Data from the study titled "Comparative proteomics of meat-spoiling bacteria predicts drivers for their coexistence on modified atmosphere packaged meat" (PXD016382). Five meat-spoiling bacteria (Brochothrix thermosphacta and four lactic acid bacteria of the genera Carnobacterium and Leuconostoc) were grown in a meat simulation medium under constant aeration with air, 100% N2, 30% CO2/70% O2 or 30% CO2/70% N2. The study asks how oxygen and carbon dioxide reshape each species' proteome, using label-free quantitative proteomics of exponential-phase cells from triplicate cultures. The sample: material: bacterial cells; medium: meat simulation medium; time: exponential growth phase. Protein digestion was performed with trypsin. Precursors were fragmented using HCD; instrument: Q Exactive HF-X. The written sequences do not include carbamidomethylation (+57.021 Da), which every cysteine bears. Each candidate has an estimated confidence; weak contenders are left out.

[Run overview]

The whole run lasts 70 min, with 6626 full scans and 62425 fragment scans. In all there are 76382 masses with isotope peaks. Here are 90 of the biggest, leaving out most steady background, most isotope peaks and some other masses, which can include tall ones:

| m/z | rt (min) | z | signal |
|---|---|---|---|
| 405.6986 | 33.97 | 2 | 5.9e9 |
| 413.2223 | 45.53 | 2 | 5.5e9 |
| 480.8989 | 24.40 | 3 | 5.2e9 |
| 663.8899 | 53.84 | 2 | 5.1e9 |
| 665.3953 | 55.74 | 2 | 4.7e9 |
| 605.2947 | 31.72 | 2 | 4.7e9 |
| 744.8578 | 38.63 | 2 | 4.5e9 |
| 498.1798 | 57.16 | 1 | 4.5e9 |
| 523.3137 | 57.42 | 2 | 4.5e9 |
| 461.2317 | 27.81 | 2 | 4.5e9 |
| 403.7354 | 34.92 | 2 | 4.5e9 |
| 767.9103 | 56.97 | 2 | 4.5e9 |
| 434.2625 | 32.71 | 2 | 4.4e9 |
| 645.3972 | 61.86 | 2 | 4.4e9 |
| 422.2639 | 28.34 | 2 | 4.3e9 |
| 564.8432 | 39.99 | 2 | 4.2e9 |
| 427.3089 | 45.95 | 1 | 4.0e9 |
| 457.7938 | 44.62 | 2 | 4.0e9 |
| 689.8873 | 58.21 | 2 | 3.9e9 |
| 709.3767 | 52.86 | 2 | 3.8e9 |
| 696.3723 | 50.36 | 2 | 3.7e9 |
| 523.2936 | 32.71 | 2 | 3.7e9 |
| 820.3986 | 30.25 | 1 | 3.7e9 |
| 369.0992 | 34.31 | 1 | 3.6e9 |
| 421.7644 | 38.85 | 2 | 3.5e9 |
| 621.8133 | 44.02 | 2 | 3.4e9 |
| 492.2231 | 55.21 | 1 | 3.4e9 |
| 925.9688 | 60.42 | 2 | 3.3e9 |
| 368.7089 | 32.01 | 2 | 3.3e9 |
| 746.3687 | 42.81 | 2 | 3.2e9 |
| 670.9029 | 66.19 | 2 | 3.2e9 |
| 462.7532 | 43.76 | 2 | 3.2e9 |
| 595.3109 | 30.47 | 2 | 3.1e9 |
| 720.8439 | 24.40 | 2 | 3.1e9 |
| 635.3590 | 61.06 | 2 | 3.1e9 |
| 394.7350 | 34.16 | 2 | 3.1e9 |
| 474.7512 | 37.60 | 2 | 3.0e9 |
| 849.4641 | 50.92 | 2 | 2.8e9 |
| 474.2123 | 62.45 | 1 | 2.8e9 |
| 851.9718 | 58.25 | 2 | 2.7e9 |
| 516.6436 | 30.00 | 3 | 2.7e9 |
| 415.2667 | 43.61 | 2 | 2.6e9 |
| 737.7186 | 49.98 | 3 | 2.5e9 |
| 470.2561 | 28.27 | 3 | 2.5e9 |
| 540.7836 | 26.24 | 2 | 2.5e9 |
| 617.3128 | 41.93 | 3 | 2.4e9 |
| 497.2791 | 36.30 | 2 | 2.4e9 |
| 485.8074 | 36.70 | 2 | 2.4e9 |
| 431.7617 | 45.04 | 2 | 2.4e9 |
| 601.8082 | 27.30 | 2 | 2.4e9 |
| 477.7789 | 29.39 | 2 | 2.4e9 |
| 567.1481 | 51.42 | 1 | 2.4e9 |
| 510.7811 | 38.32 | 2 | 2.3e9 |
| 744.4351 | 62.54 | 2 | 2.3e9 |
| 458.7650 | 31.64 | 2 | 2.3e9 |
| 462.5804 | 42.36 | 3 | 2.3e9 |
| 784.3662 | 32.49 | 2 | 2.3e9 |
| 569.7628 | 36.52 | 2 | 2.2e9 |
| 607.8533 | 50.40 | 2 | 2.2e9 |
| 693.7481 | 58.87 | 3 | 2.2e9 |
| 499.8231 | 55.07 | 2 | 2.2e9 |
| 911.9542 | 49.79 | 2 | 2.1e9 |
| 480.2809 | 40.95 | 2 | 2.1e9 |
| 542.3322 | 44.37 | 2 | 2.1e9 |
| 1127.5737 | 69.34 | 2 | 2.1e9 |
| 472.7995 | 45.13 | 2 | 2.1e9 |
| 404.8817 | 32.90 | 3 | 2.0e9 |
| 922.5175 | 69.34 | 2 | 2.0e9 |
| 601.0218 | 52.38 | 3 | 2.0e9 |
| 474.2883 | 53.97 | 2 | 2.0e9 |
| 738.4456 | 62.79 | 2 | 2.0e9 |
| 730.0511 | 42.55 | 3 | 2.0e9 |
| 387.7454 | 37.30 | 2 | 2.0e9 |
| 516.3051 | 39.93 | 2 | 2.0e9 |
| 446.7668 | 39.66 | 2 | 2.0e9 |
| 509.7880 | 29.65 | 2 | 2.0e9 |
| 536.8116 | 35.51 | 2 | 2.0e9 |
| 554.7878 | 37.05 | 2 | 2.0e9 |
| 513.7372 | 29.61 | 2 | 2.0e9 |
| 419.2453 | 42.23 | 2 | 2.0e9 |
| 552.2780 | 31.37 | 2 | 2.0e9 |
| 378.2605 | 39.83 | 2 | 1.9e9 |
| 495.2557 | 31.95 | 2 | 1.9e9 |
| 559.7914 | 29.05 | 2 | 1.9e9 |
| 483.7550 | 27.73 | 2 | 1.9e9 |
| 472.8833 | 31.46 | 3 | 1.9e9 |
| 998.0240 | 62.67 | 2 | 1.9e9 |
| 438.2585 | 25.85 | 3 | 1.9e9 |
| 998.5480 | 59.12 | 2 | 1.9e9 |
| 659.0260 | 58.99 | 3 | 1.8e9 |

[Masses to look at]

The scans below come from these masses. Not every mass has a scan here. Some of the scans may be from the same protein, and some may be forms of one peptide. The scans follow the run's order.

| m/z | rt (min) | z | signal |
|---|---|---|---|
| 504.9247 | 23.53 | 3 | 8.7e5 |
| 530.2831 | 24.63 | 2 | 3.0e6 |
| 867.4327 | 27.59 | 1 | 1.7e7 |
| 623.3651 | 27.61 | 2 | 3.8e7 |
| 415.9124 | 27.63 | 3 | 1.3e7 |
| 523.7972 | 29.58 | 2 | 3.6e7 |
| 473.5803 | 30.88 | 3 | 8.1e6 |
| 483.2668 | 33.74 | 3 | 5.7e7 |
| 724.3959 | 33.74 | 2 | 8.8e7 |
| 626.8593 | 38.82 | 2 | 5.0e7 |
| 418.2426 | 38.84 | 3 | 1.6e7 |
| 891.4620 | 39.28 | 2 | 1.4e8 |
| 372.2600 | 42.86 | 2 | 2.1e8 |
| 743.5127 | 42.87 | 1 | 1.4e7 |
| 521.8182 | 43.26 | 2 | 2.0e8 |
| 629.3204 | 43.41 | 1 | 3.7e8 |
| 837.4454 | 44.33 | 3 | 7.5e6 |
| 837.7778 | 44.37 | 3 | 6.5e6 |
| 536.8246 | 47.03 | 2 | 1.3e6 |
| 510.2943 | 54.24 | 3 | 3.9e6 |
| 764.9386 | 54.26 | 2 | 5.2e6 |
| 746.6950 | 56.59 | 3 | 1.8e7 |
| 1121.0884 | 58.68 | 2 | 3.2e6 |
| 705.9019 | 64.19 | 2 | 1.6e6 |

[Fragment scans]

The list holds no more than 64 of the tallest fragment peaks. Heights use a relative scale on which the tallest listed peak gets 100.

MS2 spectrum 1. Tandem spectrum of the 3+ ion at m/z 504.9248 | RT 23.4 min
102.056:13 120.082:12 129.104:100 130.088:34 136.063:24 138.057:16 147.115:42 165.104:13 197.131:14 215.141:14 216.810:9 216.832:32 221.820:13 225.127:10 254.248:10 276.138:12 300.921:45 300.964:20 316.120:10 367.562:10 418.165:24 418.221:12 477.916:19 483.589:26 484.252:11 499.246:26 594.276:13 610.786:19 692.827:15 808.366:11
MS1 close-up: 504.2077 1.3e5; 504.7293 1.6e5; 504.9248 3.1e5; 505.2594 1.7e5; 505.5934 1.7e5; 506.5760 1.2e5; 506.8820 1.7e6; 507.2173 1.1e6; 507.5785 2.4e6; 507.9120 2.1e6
Leading candidate: not identified

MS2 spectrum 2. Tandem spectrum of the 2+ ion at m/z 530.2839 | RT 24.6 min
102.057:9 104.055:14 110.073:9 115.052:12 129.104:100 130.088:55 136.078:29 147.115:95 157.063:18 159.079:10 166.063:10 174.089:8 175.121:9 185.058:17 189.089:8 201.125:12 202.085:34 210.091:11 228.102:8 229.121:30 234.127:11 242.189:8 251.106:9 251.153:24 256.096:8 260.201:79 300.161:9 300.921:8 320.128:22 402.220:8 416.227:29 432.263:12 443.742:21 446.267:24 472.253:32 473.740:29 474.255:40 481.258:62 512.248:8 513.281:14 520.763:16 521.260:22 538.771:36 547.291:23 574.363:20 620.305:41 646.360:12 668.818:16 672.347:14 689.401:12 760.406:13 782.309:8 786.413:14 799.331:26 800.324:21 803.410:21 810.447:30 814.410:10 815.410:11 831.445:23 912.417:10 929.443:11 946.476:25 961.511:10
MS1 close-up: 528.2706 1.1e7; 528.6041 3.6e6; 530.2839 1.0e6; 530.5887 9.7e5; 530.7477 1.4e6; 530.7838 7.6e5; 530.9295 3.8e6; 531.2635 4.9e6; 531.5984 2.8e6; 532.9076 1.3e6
Leading candidate: IDANVDKER
Probability correct: 99%
Protein: LssY C-terminal domain-containing protein (RAK27_10025, A0AAW9JTV0)
Peak identities: [(102.057, "imm E"), (175.121, "y1"), (201.125, "a2"), (229.121, "b2"), (300.161, "b3"), (416.227, "y7²⁺"), (432.263, "y3"), (473.740, "y8²⁺"), (513.281, "b5"), (547.291, "y4"), (646.360, "y5"), (760.406, "y6"), (814.410, "y7-NH3"), (831.445, "y7"), (929.443, "y8-NH3"), (946.476, "y8")]

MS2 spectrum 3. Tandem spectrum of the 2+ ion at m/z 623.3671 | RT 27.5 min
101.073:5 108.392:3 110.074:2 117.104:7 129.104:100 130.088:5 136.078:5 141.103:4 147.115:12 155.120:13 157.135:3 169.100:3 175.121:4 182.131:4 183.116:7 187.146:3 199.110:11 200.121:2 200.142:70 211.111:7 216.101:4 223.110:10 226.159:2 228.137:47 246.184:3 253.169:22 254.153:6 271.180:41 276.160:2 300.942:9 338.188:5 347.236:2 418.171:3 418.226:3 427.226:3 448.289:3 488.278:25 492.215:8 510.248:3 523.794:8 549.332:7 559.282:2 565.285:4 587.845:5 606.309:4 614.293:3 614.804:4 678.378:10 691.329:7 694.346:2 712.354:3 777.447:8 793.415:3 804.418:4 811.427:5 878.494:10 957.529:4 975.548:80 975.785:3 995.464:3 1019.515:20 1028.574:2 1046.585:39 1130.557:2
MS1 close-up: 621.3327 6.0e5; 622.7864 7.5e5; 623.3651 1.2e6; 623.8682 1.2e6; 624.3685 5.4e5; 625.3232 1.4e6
Leading candidate: AKAPTVETTTVK
Probability correct: 99%
Protein: HlyD family efflux transporter periplasmic adaptor subunit (RAK27_02255, A0AAW9JQ85)
Peak identities: [(129.104, "y1-H2O"), (130.088, "y1-NH3"), (141.103, "internal AP-CO"), (147.115, "y1"), (169.100, "internal AP"), (182.131, "b2-H2O"), (183.116, "b2-NH3"), (199.110, "internal PT"), (200.142, "b2"), (246.184, "y2"), (253.169, "b3-H2O"), (254.153, "b3-NH3"), (271.180, "b3"), (347.236, "y3"), (427.226, "internal PTVE"), (488.278, "y9²⁺"), (523.794, "y10²⁺"), (549.332, "y5"), (587.845, "y11²⁺"), (678.378, "y6"), (777.447, "y7"), (878.494, "y8"), (975.548, "y9"), (1028.574, "y10-H2O"), (1046.585, "y10")]

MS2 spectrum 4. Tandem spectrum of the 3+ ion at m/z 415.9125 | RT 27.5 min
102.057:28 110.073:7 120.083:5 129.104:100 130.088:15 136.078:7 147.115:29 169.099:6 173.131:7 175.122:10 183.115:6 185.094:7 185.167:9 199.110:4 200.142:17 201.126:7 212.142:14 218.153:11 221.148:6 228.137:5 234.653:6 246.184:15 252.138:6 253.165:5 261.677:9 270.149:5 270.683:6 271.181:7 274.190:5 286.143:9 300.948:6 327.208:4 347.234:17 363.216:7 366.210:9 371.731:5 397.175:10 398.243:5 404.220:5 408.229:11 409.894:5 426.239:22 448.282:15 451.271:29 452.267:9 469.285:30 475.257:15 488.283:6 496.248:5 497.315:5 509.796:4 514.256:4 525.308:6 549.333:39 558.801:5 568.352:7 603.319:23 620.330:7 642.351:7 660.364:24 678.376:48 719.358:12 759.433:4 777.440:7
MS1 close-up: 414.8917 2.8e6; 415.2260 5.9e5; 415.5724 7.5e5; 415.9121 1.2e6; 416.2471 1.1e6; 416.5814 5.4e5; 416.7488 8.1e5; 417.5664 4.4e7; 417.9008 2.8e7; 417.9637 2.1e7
The same neutral mass as scan 3, at another charge and at about the same time. Recurring here: that scan's b3, y1, y2, y3, y5, y6, y7 and y9²⁺.
Leading candidate: AKAPTVETTTVK
Probability correct: 99%
Protein: HlyD family efflux transporter periplasmic adaptor subunit (RAK27_02255, A0AAW9JQ85)
Peak identities: [(102.057, "imm E"), (129.104, "y1-H2O"), (130.088, "y1-NH3"), (147.115, "y1"), (183.115, "b2-NH3"), (200.142, "b2"), (246.184, "y2"), (252.138, "internal APT-H2O"), (270.149, "internal APT"), (271.181, "b3"), (347.234, "y3"), (398.243, "internal KAPT"), (448.282, "y4"), (451.271, "b5-H2O"), (469.285, "b5"), (488.283, "y9²⁺"), (549.333, "y5"), (568.352, "b6"), (660.364, "y6-H2O"), (678.376, "y6"), (759.433, "y7-H2O"), (777.440, "y7")]

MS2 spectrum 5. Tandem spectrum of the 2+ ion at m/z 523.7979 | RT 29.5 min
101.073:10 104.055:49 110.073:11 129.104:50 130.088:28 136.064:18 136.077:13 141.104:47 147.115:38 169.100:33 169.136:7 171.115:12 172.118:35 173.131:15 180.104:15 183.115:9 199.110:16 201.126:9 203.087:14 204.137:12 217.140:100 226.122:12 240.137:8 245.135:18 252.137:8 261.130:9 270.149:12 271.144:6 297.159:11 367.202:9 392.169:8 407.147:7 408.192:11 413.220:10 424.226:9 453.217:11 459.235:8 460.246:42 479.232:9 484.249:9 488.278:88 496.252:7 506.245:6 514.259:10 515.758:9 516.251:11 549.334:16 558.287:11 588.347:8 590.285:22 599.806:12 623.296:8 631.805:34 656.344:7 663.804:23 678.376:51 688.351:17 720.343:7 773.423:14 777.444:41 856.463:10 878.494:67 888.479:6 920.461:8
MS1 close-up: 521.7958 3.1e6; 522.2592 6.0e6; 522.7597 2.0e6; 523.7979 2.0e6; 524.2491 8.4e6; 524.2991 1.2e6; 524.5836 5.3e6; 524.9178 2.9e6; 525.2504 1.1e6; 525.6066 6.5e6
Compared with scan 4, this peptide measures about 199.13 Da lighter. Recurring here: scan 4's y1, y5, y6, y7 and y9²⁺. Moved by the same mass: scan 4's b5 to 270.149 (b3 here).
Leading candidate: APTVETTTVK
Probability correct: 99%
Protein: HlyD family efflux transporter periplasmic adaptor subunit (RAK27_02255, A0AAW9JQ85)
Peak identities: [(129.104, "y1-H2O"), (130.088, "y1-NH3"), (141.104, "a2"), (147.115, "y1"), (169.100, "b2"), (252.137, "b3-H2O"), (270.149, "b3"), (488.278, "y9²⁺"), (549.334, "y5"), (678.376, "y6"), (777.444, "y7"), (878.494, "y8")]
Looks chimeric with: MLM(ox)MQM(ox)GQKPSEK (3+, m/z 524.25): b2 245.135, y4 460.246, y5 588.347, y7 773.423, y8 920.461

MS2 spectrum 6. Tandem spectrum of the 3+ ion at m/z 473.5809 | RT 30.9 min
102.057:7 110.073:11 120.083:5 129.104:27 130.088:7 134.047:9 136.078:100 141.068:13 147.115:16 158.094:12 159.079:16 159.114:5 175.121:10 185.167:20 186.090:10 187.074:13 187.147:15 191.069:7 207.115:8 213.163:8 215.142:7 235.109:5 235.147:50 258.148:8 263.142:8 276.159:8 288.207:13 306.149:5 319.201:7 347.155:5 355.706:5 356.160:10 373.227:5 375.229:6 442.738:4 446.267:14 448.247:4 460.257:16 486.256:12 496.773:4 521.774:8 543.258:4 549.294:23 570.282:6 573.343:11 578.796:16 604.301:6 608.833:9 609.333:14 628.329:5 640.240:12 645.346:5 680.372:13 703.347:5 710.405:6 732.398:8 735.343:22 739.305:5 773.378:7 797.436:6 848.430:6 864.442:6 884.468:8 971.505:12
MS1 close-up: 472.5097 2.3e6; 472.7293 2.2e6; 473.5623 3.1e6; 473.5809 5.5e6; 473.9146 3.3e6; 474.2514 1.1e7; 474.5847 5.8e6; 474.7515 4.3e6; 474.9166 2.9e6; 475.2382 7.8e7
Leading candidate: YVNASSSHLGVER
Probability correct: 99%
Protein: Gfo/Idh/MocA family oxidoreductase (RAK27_01605, A0AAW9JUM3)
Peak identities: [(102.057, "imm E"), (110.073, "imm H"), (136.078, "imm Y"), (141.068, "internal AS-H2O"), (158.094, "y1-NH3"), (159.079, "internal AS"), (175.121, "y1"), (186.090, "internal NA"), (235.147, "a2"), (263.142, "b2"), (355.706, "y6²⁺"), (442.738, "y8²⁺"), (460.257, "y4"), (486.256, "y9²⁺"), (521.774, "y10²⁺"), (570.282, "y11-NH3²⁺"), (573.343, "y5"), (578.796, "y11²⁺"), (628.329, "y12²⁺"), (710.405, "y6"), (797.436, "y7"), (884.468, "y8"), (971.505, "y9")]
Looks chimeric with: GEEIKDTVTETAK (3+, m/z 474.25): y1 147.115, b2 187.074, y3 319.201, y4 448.247, y5 549.294, b7 773.378, y8 864.442

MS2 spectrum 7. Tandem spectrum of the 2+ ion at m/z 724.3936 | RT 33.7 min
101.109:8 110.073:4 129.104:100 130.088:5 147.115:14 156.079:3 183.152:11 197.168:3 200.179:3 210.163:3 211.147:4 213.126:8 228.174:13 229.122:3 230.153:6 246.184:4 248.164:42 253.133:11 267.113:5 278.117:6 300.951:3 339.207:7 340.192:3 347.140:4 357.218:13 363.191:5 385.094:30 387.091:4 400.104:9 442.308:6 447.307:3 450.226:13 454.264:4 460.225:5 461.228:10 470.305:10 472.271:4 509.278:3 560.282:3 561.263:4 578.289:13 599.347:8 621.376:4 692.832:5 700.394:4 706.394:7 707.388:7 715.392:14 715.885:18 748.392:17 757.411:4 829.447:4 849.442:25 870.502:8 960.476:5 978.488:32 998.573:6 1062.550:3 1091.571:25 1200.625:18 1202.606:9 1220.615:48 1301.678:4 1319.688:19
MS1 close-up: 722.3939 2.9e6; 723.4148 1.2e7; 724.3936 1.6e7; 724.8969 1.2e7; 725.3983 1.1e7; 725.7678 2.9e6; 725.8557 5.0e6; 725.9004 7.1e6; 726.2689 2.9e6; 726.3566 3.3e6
Leading candidate: KVEIETGIQSDTK
Probability correct: 99%
Protein: HlyD family efflux transporter periplasmic adaptor subunit (RAK27_02255, A0AAW9JQ85)
Peak identities: [(101.109, "a1"), (129.104, "y1-H2O"), (130.088, "y1-NH3"), (147.115, "y1"), (200.179, "a2"), (210.163, "b2-H2O"), (211.147, "b2-NH3"), (228.174, "b2"), (229.122, "internal VE"), (230.153, "y2-H2O"), (248.164, "y2"), (339.207, "b3-H2O"), (340.192, "b3-NH3"), (357.218, "b3"), (363.191, "y3"), (442.308, "a4"), (450.226, "y4"), (470.305, "b4"), (561.263, "y5-NH3"), (578.289, "y5"), (599.347, "b5"), (700.394, "b6"), (715.392, "precursor-H2O²⁺"), (715.885, "precursor-NH3²⁺"), (748.392, "y7"), (849.442, "y8"), (870.502, "b8"), (960.476, "y9-H2O"), (978.488, "y9"), (998.573, "b9"), (1091.571, "y10"), (1200.625, "b11"), (1202.606, "y11-H2O"), (1220.615, "y11"), (1301.678, "b12"), (1319.688, "y12")]

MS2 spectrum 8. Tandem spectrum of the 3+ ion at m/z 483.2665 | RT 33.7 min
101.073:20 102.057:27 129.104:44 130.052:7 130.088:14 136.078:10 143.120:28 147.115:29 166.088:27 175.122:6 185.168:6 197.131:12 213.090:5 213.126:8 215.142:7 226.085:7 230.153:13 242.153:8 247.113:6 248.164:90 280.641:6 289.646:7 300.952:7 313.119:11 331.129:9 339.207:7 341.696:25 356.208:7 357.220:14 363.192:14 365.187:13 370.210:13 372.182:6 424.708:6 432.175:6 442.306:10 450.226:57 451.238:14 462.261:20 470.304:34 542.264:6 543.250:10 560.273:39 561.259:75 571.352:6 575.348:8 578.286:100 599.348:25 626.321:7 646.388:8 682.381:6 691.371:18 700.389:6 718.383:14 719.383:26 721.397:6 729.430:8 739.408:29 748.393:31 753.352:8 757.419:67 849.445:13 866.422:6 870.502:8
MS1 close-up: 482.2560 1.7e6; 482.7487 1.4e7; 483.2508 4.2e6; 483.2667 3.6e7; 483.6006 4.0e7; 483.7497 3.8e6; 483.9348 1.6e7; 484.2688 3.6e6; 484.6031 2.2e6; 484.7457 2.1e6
The same neutral mass as scan 7, in a different charge state and at about the same time. Recurring here: that scan's b8, y1, y2, y3, y4, y5, y7 and y8.
Leading candidate: KVEIETGIQSDTK
Probability correct: 99%
Protein: HlyD family efflux transporter periplasmic adaptor subunit (RAK27_02255, A0AAW9JQ85)
Peak identities: [(101.073, "imm Q"), (102.057, "imm E"), (129.104, "y1-H2O"), (130.088, "y1-NH3"), (147.115, "y1"), (230.153, "y2-H2O"), (242.153, "internal IQ"), (248.164, "y2"), (280.641, "y5-H2O²⁺"), (289.646, "y5²⁺"), (313.119, "internal QSD-H2O"), (331.129, "internal QSD"), (339.207, "b3-H2O"), (341.696, "b6-H2O²⁺"), (357.220, "b3"), (363.192, "y3"), (370.210, "b7-H2O²⁺"), (372.182, "internal EIE"), (432.175, "internal QSDT"), (442.306, "a4"), (450.226, "y4"), (470.304, "b4"), (560.273, "y5-H2O"), (561.259, "y5-NH3"), (571.352, "a5"), (578.286, "y5"), (599.348, "b5"), (682.381, "b6-H2O"), (691.371, "y6"), (739.408, "b7-H2O"), (748.393, "y7"), (757.419, "b7"), (849.445, "y8"), (870.502, "b8")]

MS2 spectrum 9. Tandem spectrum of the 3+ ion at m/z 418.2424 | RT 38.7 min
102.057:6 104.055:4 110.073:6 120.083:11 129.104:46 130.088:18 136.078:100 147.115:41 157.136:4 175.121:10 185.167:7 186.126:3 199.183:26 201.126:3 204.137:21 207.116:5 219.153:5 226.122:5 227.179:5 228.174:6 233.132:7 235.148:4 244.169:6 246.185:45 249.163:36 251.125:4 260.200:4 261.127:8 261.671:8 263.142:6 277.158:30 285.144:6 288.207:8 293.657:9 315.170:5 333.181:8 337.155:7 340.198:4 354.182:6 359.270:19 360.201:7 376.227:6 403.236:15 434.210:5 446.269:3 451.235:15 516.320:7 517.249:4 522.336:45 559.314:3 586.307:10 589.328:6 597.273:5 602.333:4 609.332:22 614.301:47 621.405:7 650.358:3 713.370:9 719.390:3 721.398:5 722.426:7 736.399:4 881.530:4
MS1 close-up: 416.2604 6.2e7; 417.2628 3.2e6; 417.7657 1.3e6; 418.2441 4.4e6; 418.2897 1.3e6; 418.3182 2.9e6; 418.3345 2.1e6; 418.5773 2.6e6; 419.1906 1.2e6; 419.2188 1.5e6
Leading candidate: ENKPYVYIVK
Probability correct: 99%
Protein: HlyD family efflux transporter periplasmic adaptor subunit (RAK27_02255, A0AAW9JQ85)
Peak identities: [(102.057, "a1"), (129.104, "y1-H2O"), (130.088, "y1-NH3"), (136.078, "imm Y"), (147.115, "y1"), (226.122, "b4-H2O²⁺"), (228.174, "y2-H2O"), (233.132, "internal PY-CO"), (235.148, "internal YV-CO"), (246.185, "y2"), (249.163, "internal YI-CO"), (261.127, "internal PY"), (261.671, "y4²⁺"), (263.142, "internal YV"), (277.158, "internal YI"), (354.182, "b3-H2O"), (359.270, "y3"), (376.227, "internal VYI"), (451.235, "b4-H2O"), (522.336, "y4"), (614.301, "b5-H2O"), (621.405, "y5"), (713.370, "b6-H2O"), (881.530, "y7")]

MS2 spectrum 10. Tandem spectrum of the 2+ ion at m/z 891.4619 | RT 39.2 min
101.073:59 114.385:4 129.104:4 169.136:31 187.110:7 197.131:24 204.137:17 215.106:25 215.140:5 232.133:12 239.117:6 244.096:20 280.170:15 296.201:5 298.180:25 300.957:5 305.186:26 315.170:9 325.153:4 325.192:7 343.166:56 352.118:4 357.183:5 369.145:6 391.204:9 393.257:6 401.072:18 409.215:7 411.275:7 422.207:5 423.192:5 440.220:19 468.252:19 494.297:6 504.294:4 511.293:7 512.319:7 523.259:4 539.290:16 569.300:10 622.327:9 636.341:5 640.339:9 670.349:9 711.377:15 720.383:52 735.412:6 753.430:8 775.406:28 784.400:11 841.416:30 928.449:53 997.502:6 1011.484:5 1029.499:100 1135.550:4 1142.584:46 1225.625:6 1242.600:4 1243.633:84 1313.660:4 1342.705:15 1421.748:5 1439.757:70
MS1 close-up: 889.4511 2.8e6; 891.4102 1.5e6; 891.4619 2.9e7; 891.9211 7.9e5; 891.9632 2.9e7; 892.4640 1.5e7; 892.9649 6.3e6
Leading candidate: VDQPVTLTSGNTTYTGK
Probability correct: 99%
Protein: HlyD family efflux transporter periplasmic adaptor subunit (RAK27_02255, A0AAW9JQ85)
Peak identities: [(101.073, "imm Q"), (129.104, "y1-H2O"), (169.136, "internal PV-CO"), (187.110, "a2"), (197.131, "internal PV"), (204.137, "y2"), (215.106, "b2"), (215.140, "internal TL"), (244.096, "internal DQ"), (280.170, "internal PVT-H2O"), (298.180, "internal PVT"), (305.186, "y3"), (315.170, "a3"), (325.153, "b3-H2O"), (325.192, "internal QPV"), (343.166, "b3"), (422.207, "b4-H2O"), (423.192, "b4-NH3"), (440.220, "b4"), (468.252, "y4"), (511.293, "a5"), (512.319, "internal PVTLT"), (539.290, "b5"), (569.300, "y5"), (622.327, "b6-H2O"), (640.339, "b6"), (670.349, "y6"), (711.377, "y14-H2O²⁺"), (720.383, "y14²⁺"), (735.412, "b7-H2O"), (753.430, "b7"), (775.406, "y15-H2O²⁺"), (784.400, "y7"), (841.416, "y8"), (928.449, "y9"), (1011.484, "y10-H2O"), (1029.499, "y10"), (1142.584, "y11"), (1225.625, "y12-H2O"), (1243.633, "y12"), (1342.705, "y13"), (1421.748, "y14-H2O"), (1439.757, "y14")]

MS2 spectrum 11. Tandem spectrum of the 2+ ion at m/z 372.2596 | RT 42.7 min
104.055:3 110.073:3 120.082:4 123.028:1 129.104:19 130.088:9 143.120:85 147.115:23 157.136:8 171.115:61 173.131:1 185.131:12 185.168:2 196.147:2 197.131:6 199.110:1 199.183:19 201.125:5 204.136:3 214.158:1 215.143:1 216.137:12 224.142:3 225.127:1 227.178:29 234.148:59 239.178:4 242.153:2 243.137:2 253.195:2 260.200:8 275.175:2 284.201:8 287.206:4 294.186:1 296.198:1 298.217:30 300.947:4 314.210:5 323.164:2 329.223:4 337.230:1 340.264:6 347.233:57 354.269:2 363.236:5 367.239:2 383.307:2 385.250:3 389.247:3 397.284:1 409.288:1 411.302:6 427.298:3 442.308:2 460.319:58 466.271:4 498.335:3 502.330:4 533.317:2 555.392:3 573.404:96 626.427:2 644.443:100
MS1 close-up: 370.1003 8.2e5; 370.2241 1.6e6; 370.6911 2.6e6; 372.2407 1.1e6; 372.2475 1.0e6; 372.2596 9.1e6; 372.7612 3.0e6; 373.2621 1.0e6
Leading candidate: VAILLSK
Probability correct: 99%
Protein: HlyD family efflux transporter periplasmic adaptor subunit (RAK27_02255, A0AAW9JQ85)
Peak identities: [(129.104, "y1-H2O"), (130.088, "y1-NH3"), (143.120, "a2"), (147.115, "y1"), (157.136, "internal AI-CO"), (171.115, "b2"), (173.131, "internal LS-CO"), (185.131, "internal AI"), (199.183, "internal IL-CO"), (201.125, "internal LS"), (216.137, "y2-H2O"), (227.178, "internal IL"), (234.148, "y2"), (284.201, "b3"), (287.206, "y5²⁺"), (298.217, "internal AIL"), (314.210, "y6-NH3²⁺"), (329.223, "y3-H2O"), (340.264, "internal ILL"), (347.233, "y3"), (397.284, "b4"), (411.302, "internal AILL"), (427.298, "internal ILLS"), (442.308, "y4-H2O"), (460.319, "y4"), (555.392, "y5-H2O"), (573.404, "y5"), (626.427, "y6-H2O"), (644.443, "y6")]

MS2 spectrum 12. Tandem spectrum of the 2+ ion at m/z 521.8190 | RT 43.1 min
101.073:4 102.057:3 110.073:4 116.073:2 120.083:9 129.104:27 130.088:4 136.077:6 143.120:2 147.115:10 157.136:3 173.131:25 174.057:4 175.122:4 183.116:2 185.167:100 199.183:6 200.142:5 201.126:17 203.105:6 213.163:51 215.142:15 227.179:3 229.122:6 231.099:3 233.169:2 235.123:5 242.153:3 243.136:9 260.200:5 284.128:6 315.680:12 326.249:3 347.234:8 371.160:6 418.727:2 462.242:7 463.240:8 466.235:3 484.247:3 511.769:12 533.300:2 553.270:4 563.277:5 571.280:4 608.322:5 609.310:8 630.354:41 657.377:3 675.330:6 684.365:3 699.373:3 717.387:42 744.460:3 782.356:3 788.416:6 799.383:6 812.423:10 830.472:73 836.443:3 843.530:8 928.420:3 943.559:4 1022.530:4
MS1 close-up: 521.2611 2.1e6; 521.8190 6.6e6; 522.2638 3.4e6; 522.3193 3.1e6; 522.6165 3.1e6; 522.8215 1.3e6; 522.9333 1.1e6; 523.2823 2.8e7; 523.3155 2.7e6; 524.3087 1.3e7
Leading candidate: VIISPADSLK
Probability correct: 99%
Protein: HlyD family efflux transporter periplasmic adaptor subunit (RAK27_02255, A0AAW9JQ85)
Peak identities: [(129.104, "y1-H2O"), (130.088, "y1-NH3"), (147.115, "y1"), (173.131, "internal IS-CO"), (183.116, "internal IS-H2O"), (185.167, "a2"), (199.183, "internal II-CO"), (201.126, "internal IS"), (213.163, "b2"), (227.179, "internal II"), (260.200, "y2"), (284.128, "internal PAD"), (315.680, "y6²⁺"), (326.249, "b3"), (347.234, "y3"), (371.160, "internal SPAD"), (484.247, "internal PADSL"), (533.300, "y5"), (630.354, "y6"), (699.373, "y7-H2O"), (717.387, "y7"), (830.472, "y8"), (943.559, "y9")]

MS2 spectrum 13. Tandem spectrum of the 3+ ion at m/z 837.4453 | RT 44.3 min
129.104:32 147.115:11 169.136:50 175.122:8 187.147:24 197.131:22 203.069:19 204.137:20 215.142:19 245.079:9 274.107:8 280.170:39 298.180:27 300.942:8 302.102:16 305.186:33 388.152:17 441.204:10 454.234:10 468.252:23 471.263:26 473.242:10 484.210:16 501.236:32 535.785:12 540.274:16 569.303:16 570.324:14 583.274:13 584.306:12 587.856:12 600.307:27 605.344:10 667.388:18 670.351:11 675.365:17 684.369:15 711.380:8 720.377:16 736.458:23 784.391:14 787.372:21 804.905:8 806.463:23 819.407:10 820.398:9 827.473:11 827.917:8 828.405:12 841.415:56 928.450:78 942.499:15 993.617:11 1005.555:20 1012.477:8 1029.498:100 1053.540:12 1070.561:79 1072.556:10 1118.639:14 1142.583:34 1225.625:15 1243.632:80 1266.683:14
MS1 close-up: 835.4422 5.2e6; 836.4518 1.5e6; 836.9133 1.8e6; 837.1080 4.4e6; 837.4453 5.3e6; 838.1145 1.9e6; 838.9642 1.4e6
Leading candidate: SDANLVKVDQPVTLTSGNTTYTGK isolated at M+1
Probability correct: 99%
Protein: HlyD family efflux transporter periplasmic adaptor subunit (RAK27_02255, A0AAW9JQ85)
Peak identities: [(129.104, "y1-H2O"), (147.115, "y1"), (169.136, "internal PV-CO"), (187.147, "internal TL-CO"), (197.131, "internal PV"), (203.069, "b2"), (204.137, "y2"), (215.142, "internal TL"), (274.107, "b3"), (280.170, "internal PVT-H2O"), (298.180, "internal PVT"), (305.186, "y3"), (388.152, "b4"), (468.252, "y4"), (471.263, "internal KVDQ"), (473.242, "a5"), (484.210, "b5-NH3"), (501.236, "b5"), (535.785, "b10²⁺"), (569.303, "y5"), (583.274, "b6-NH3"), (584.306, "b11²⁺"), (600.307, "b6"), (670.351, "y6"), (675.365, "b13-H2O²⁺"), (684.369, "b13²⁺"), (711.380, "b7-NH3"), (720.377, "y14²⁺"), (784.391, "y7"), (827.473, "b8"), (841.415, "y8"), (928.450, "y9"), (942.499, "b9"), (1012.477, "y10-NH3"), (1029.498, "y10"), (1053.540, "b10-NH3"), (1070.561, "b10"), (1142.583, "y11"), (1225.625, "y12-H2O"), (1243.632, "y12"), (1266.683, "b12")]

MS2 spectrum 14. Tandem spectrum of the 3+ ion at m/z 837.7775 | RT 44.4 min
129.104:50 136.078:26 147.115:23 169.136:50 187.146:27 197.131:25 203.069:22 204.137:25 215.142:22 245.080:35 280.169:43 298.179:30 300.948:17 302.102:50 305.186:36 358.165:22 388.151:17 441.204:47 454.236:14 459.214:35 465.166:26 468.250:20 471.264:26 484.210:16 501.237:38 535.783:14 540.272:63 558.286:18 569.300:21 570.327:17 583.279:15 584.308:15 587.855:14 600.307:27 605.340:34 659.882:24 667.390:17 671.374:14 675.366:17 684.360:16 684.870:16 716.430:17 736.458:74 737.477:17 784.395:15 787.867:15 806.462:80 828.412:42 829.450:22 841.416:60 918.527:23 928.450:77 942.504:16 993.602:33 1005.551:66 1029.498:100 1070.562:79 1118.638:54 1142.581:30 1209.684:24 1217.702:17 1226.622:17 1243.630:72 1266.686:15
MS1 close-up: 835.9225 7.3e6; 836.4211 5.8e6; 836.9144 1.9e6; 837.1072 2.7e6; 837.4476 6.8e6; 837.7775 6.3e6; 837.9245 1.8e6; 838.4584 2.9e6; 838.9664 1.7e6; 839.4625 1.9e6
Leading candidate: SDANLVKVDQPVTLTSGNTTYTGK isolated at M+2
Probability correct: 99%
Protein: HlyD family efflux transporter periplasmic adaptor subunit (RAK27_02255, A0AAW9JQ85)
Peak identities: [(129.104, "y1-H2O"), (136.078, "imm Y"), (147.115, "y1"), (203.069, "b2"), (204.137, "y2"), (280.169, "internal PVT-H2O"), (298.179, "internal PVT"), (305.186, "y3"), (388.151, "b4"), (468.250, "y4"), (471.264, "internal KVDQ"), (484.210, "b5-NH3"), (501.237, "b5"), (535.783, "b10²⁺"), (569.300, "y5"), (583.279, "b6-NH3"), (584.308, "b11²⁺"), (600.307, "b6"), (675.366, "b13-H2O²⁺"), (784.395, "y7"), (841.416, "y8"), (928.450, "y9"), (942.504, "b9"), (1029.498, "y10"), (1070.562, "b10"), (1142.581, "y11"), (1243.630, "y12"), (1266.686, "b12")]

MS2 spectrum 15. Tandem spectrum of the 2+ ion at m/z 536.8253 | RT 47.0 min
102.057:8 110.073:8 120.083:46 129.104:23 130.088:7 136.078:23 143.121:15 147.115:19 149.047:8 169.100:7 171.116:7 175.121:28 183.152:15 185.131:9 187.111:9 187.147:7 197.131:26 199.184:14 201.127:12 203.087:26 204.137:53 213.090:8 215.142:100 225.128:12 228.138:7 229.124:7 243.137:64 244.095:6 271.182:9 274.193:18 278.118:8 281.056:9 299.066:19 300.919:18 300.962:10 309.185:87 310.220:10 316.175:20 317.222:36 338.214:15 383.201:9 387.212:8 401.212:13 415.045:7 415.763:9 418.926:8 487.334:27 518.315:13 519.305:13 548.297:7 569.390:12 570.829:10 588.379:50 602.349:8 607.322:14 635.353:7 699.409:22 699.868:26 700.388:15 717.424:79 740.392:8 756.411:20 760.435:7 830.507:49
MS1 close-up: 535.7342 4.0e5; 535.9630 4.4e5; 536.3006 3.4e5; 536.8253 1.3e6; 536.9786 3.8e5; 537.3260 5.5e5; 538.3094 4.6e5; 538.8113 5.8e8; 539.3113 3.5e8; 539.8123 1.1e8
Leading candidate: ELIETGIIGK
Probability correct: 99%
Protein: Gfo/Idh/MocA family oxidoreductase (RAK27_01605, A0AAW9JUM3)
Peak identities: [(102.057, "a1"), (129.104, "y1-H2O"), (130.088, "y1-NH3"), (143.121, "internal GI-CO"), (147.115, "y1"), (171.116, "internal GI"), (187.111, "y2-NH3"), (204.137, "y2"), (215.142, "a2"), (225.128, "b2-H2O"), (243.137, "b2"), (317.222, "y3"), (338.214, "b3-H2O"), (401.212, "internal IETG"), (415.763, "y8²⁺"), (487.334, "y5"), (588.379, "y6"), (699.409, "y7-H2O"), (717.424, "y7"), (830.507, "y8")]

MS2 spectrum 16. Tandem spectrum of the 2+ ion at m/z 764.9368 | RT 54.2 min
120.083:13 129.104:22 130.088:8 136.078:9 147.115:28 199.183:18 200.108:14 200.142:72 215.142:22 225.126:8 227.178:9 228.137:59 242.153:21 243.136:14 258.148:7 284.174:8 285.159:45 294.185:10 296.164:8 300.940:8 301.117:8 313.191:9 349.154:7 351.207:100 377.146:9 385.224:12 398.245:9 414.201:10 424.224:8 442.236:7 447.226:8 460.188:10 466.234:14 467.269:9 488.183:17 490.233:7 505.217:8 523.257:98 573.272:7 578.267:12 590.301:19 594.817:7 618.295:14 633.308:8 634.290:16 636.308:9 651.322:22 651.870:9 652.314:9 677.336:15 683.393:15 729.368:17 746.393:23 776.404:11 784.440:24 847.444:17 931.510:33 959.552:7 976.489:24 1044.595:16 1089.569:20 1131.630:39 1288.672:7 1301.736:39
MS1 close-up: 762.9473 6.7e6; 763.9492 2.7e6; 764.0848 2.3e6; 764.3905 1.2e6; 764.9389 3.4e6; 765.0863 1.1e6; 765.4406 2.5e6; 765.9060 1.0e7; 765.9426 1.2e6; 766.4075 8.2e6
Leading candidate: NIGLSLFTGQITHK
Probability correct: 99%
Protein: LssY C-terminal domain-containing protein (RAK27_10025, A0AAW9JTV0)
Peak identities: [(120.083, "imm F"), (129.104, "y1-H2O"), (130.088, "y1-NH3"), (147.115, "y1"), (200.142, "a2"), (228.137, "b2"), (258.148, "internal GLS"), (284.174, "y2"), (285.159, "b3"), (385.224, "y3"), (398.245, "b4"), (467.269, "b5-H2O"), (683.393, "y6"), (784.440, "y7"), (931.510, "y8"), (1044.595, "y9"), (1131.630, "y10"), (1301.736, "y12")]
Looks chimeric with: EIAQLEAVVMNEGK (2+, m/z 765.91): b2 243.136, b4 442.236, y4 447.226, y5 578.267, y6 677.336, y7 776.404, y8 847.444, y9 976.489, y10 1089.569, y12 1288.672

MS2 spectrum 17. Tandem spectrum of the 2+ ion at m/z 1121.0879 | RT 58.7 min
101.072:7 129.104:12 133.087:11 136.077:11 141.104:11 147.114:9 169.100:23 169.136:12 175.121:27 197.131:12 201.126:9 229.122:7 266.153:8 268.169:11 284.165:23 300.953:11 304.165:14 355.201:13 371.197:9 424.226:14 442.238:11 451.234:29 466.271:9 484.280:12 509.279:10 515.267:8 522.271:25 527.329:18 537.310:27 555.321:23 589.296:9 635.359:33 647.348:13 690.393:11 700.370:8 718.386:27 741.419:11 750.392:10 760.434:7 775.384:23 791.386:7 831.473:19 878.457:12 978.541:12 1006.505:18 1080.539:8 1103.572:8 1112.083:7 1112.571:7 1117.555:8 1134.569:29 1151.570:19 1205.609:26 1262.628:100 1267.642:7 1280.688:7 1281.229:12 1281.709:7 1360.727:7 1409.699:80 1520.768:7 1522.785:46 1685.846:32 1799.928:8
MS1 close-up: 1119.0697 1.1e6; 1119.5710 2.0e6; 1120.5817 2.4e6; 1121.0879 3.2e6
Leading candidate: APVSSLYLFGAQQQDLAFER isolated at M+1
Probability correct: 99%
Protein: LssY C-terminal domain-containing protein (RAK27_10025, A0AAW9JTV0)
Peak identities: [(101.072, "imm Q"), (136.077, "imm Y"), (141.104, "a2"), (169.100, "b2"), (169.136, "internal PV-CO"), (175.121, "y1"), (197.131, "internal PV"), (201.126, "internal SL"), (229.122, "internal DL"), (266.153, "internal PVS-H2O"), (268.169, "b3"), (284.165, "internal PVS"), (304.165, "y2"), (355.201, "b4"), (371.197, "internal PVSS"), (424.226, "b5-H2O"), (442.238, "b5"), (451.234, "y3"), (484.280, "internal PVSSL"), (522.271, "y4"), (527.329, "a6"), (537.310, "b6-H2O"), (555.321, "b6"), (635.359, "y5"), (647.348, "internal PVSSLY"), (690.393, "a7"), (700.370, "b7-H2O"), (718.386, "b7"), (750.392, "y6"), (831.473, "b8"), (878.457, "y7"), (978.541, "b9"), (1006.505, "y8"), (1112.083, "precursor-NH3²⁺"), (1134.569, "y9"), (1205.609, "y10"), (1262.628, "y11"), (1409.699, "y12"), (1522.785, "y13"), (1685.846, "y14")]

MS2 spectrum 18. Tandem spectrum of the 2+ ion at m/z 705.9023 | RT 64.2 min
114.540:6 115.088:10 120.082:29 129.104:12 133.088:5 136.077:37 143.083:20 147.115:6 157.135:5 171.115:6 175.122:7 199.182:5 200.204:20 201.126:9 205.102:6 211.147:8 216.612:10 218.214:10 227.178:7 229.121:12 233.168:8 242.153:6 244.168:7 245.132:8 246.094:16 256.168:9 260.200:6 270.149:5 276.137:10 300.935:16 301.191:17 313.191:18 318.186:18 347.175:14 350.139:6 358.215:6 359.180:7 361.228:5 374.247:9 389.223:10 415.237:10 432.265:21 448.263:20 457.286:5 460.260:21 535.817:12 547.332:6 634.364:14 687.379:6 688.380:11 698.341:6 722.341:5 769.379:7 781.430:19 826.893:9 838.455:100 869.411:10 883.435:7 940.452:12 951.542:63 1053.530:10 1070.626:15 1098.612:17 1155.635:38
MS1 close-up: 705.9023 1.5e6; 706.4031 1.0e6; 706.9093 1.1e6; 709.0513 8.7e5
Leading candidate: AALGFIGFSVFGPK
Probability correct: 99%
Protein: HlyD family efflux transporter periplasmic adaptor subunit (RAK27_02255, A0AAW9JQ85)
Peak identities: [(115.088, "a2"), (120.082, "imm F"), (129.104, "y1-H2O"), (143.083, "b2"), (147.115, "y1"), (171.115, "internal LG"), (205.102, "internal GF"), (242.153, "internal ALG"), (244.168, "y2"), (256.168, "b3"), (301.191, "y3"), (313.191, "b4"), (318.186, "internal LGF"), (389.223, "internal ALGF"), (432.265, "a5"), (448.263, "y4"), (460.260, "b5"), (547.332, "y5"), (634.364, "y6"), (781.430, "y7"), (838.455, "y8"), (951.542, "y9"), (1098.612, "y10"), (1155.635, "y11")]

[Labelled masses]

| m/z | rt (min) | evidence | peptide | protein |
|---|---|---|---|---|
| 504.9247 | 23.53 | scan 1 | unknown | - |
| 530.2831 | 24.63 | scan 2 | IDANVDKER | LssY C-terminal domain-containing protein (A0AAW9JTV0) |
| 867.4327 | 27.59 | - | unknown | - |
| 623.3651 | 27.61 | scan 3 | AKAPTVETTTVK | HlyD family efflux transporter periplasmic adaptor subunit (A0AAW9JQ85) |
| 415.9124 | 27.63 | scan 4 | AKAPTVETTTVK | HlyD family efflux transporter periplasmic adaptor subunit (A0AAW9JQ85) |
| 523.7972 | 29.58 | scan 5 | APTVETTTVK | HlyD family efflux transporter periplasmic adaptor subunit (A0AAW9JQ85) |
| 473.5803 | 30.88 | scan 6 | YVNASSSHLGVER | Gfo/Idh/MocA family oxidoreductase (A0AAW9JUM3) |
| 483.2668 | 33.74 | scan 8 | KVEIETGIQSDTK | HlyD family efflux transporter periplasmic adaptor subunit (A0AAW9JQ85) |
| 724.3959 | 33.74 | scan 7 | KVEIETGIQSDTK | HlyD family efflux transporter periplasmic adaptor subunit (A0AAW9JQ85) |
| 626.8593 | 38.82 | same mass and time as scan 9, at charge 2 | ENKPYVYIVK | HlyD family efflux transporter periplasmic adaptor subunit (A0AAW9JQ85) |
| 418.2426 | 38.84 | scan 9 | ENKPYVYIVK | HlyD family efflux transporter periplasmic adaptor subunit (A0AAW9JQ85) |
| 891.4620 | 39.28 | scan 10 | VDQPVTLTSGNTTYTGK | HlyD family efflux transporter periplasmic adaptor subunit (A0AAW9JQ85) |
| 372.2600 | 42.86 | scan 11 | VAILLSK | HlyD family efflux transporter periplasmic adaptor subunit (A0AAW9JQ85) |
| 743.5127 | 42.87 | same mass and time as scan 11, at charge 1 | VAILLSK | HlyD family efflux transporter periplasmic adaptor subunit (A0AAW9JQ85) |
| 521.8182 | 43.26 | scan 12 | VIISPADSLK | HlyD family efflux transporter periplasmic adaptor subunit (A0AAW9JQ85) |
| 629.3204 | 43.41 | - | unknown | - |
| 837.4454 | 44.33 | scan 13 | SDANLVKVDQPVTLTSGNTTYTGK isolated at M+1 | HlyD family efflux transporter periplasmic adaptor subunit (A0AAW9JQ85) |
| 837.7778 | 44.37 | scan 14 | SDANLVKVDQPVTLTSGNTTYTGK isolated at M+2 | HlyD family efflux transporter periplasmic adaptor subunit (A0AAW9JQ85) |
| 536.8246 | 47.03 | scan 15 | ELIETGIIGK | Gfo/Idh/MocA family oxidoreductase (A0AAW9JUM3) |
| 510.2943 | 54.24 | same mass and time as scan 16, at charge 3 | NIGLSLFTGQITHK | LssY C-terminal domain-containing protein (A0AAW9JTV0) |
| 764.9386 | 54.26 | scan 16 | NIGLSLFTGQITHK | LssY C-terminal domain-containing protein (A0AAW9JTV0) |
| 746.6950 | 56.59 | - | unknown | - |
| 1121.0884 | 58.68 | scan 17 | APVSSLYLFGAQQQDLAFER isolated at M+1 | LssY C-terminal domain-containing protein (A0AAW9JTV0) |
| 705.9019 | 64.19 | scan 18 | AALGFIGFSVFGPK | HlyD family efflux transporter periplasmic adaptor subunit (A0AAW9JQ85) |

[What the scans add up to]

- Scans 2, 16 and 17: 3 peptides of LssY C-terminal domain-containing protein (RAK27_10025, A0AAW9JTV0). These scans cover residues 135-154 and 194-216 of its 274 residues.
- Scans 3, 4, 5, 7, 8, 9, 10, 11, 12, 13, 14 and 18: 9 peptides of HlyD family efflux transporter periplasmic adaptor subunit (RAK27_02255, A0AAW9JQ85). These scans cover residues 14-27, 30-41, 134-164, 229-238, 244-256 and 269-278 of its 286 residues.
- Scans 6 and 15: 2 peptides of Gfo/Idh/MocA family oxidoreductase (RAK27_01605, A0AAW9JUM3). These scans cover residues 136-145 and 148-160 of its 326 residues.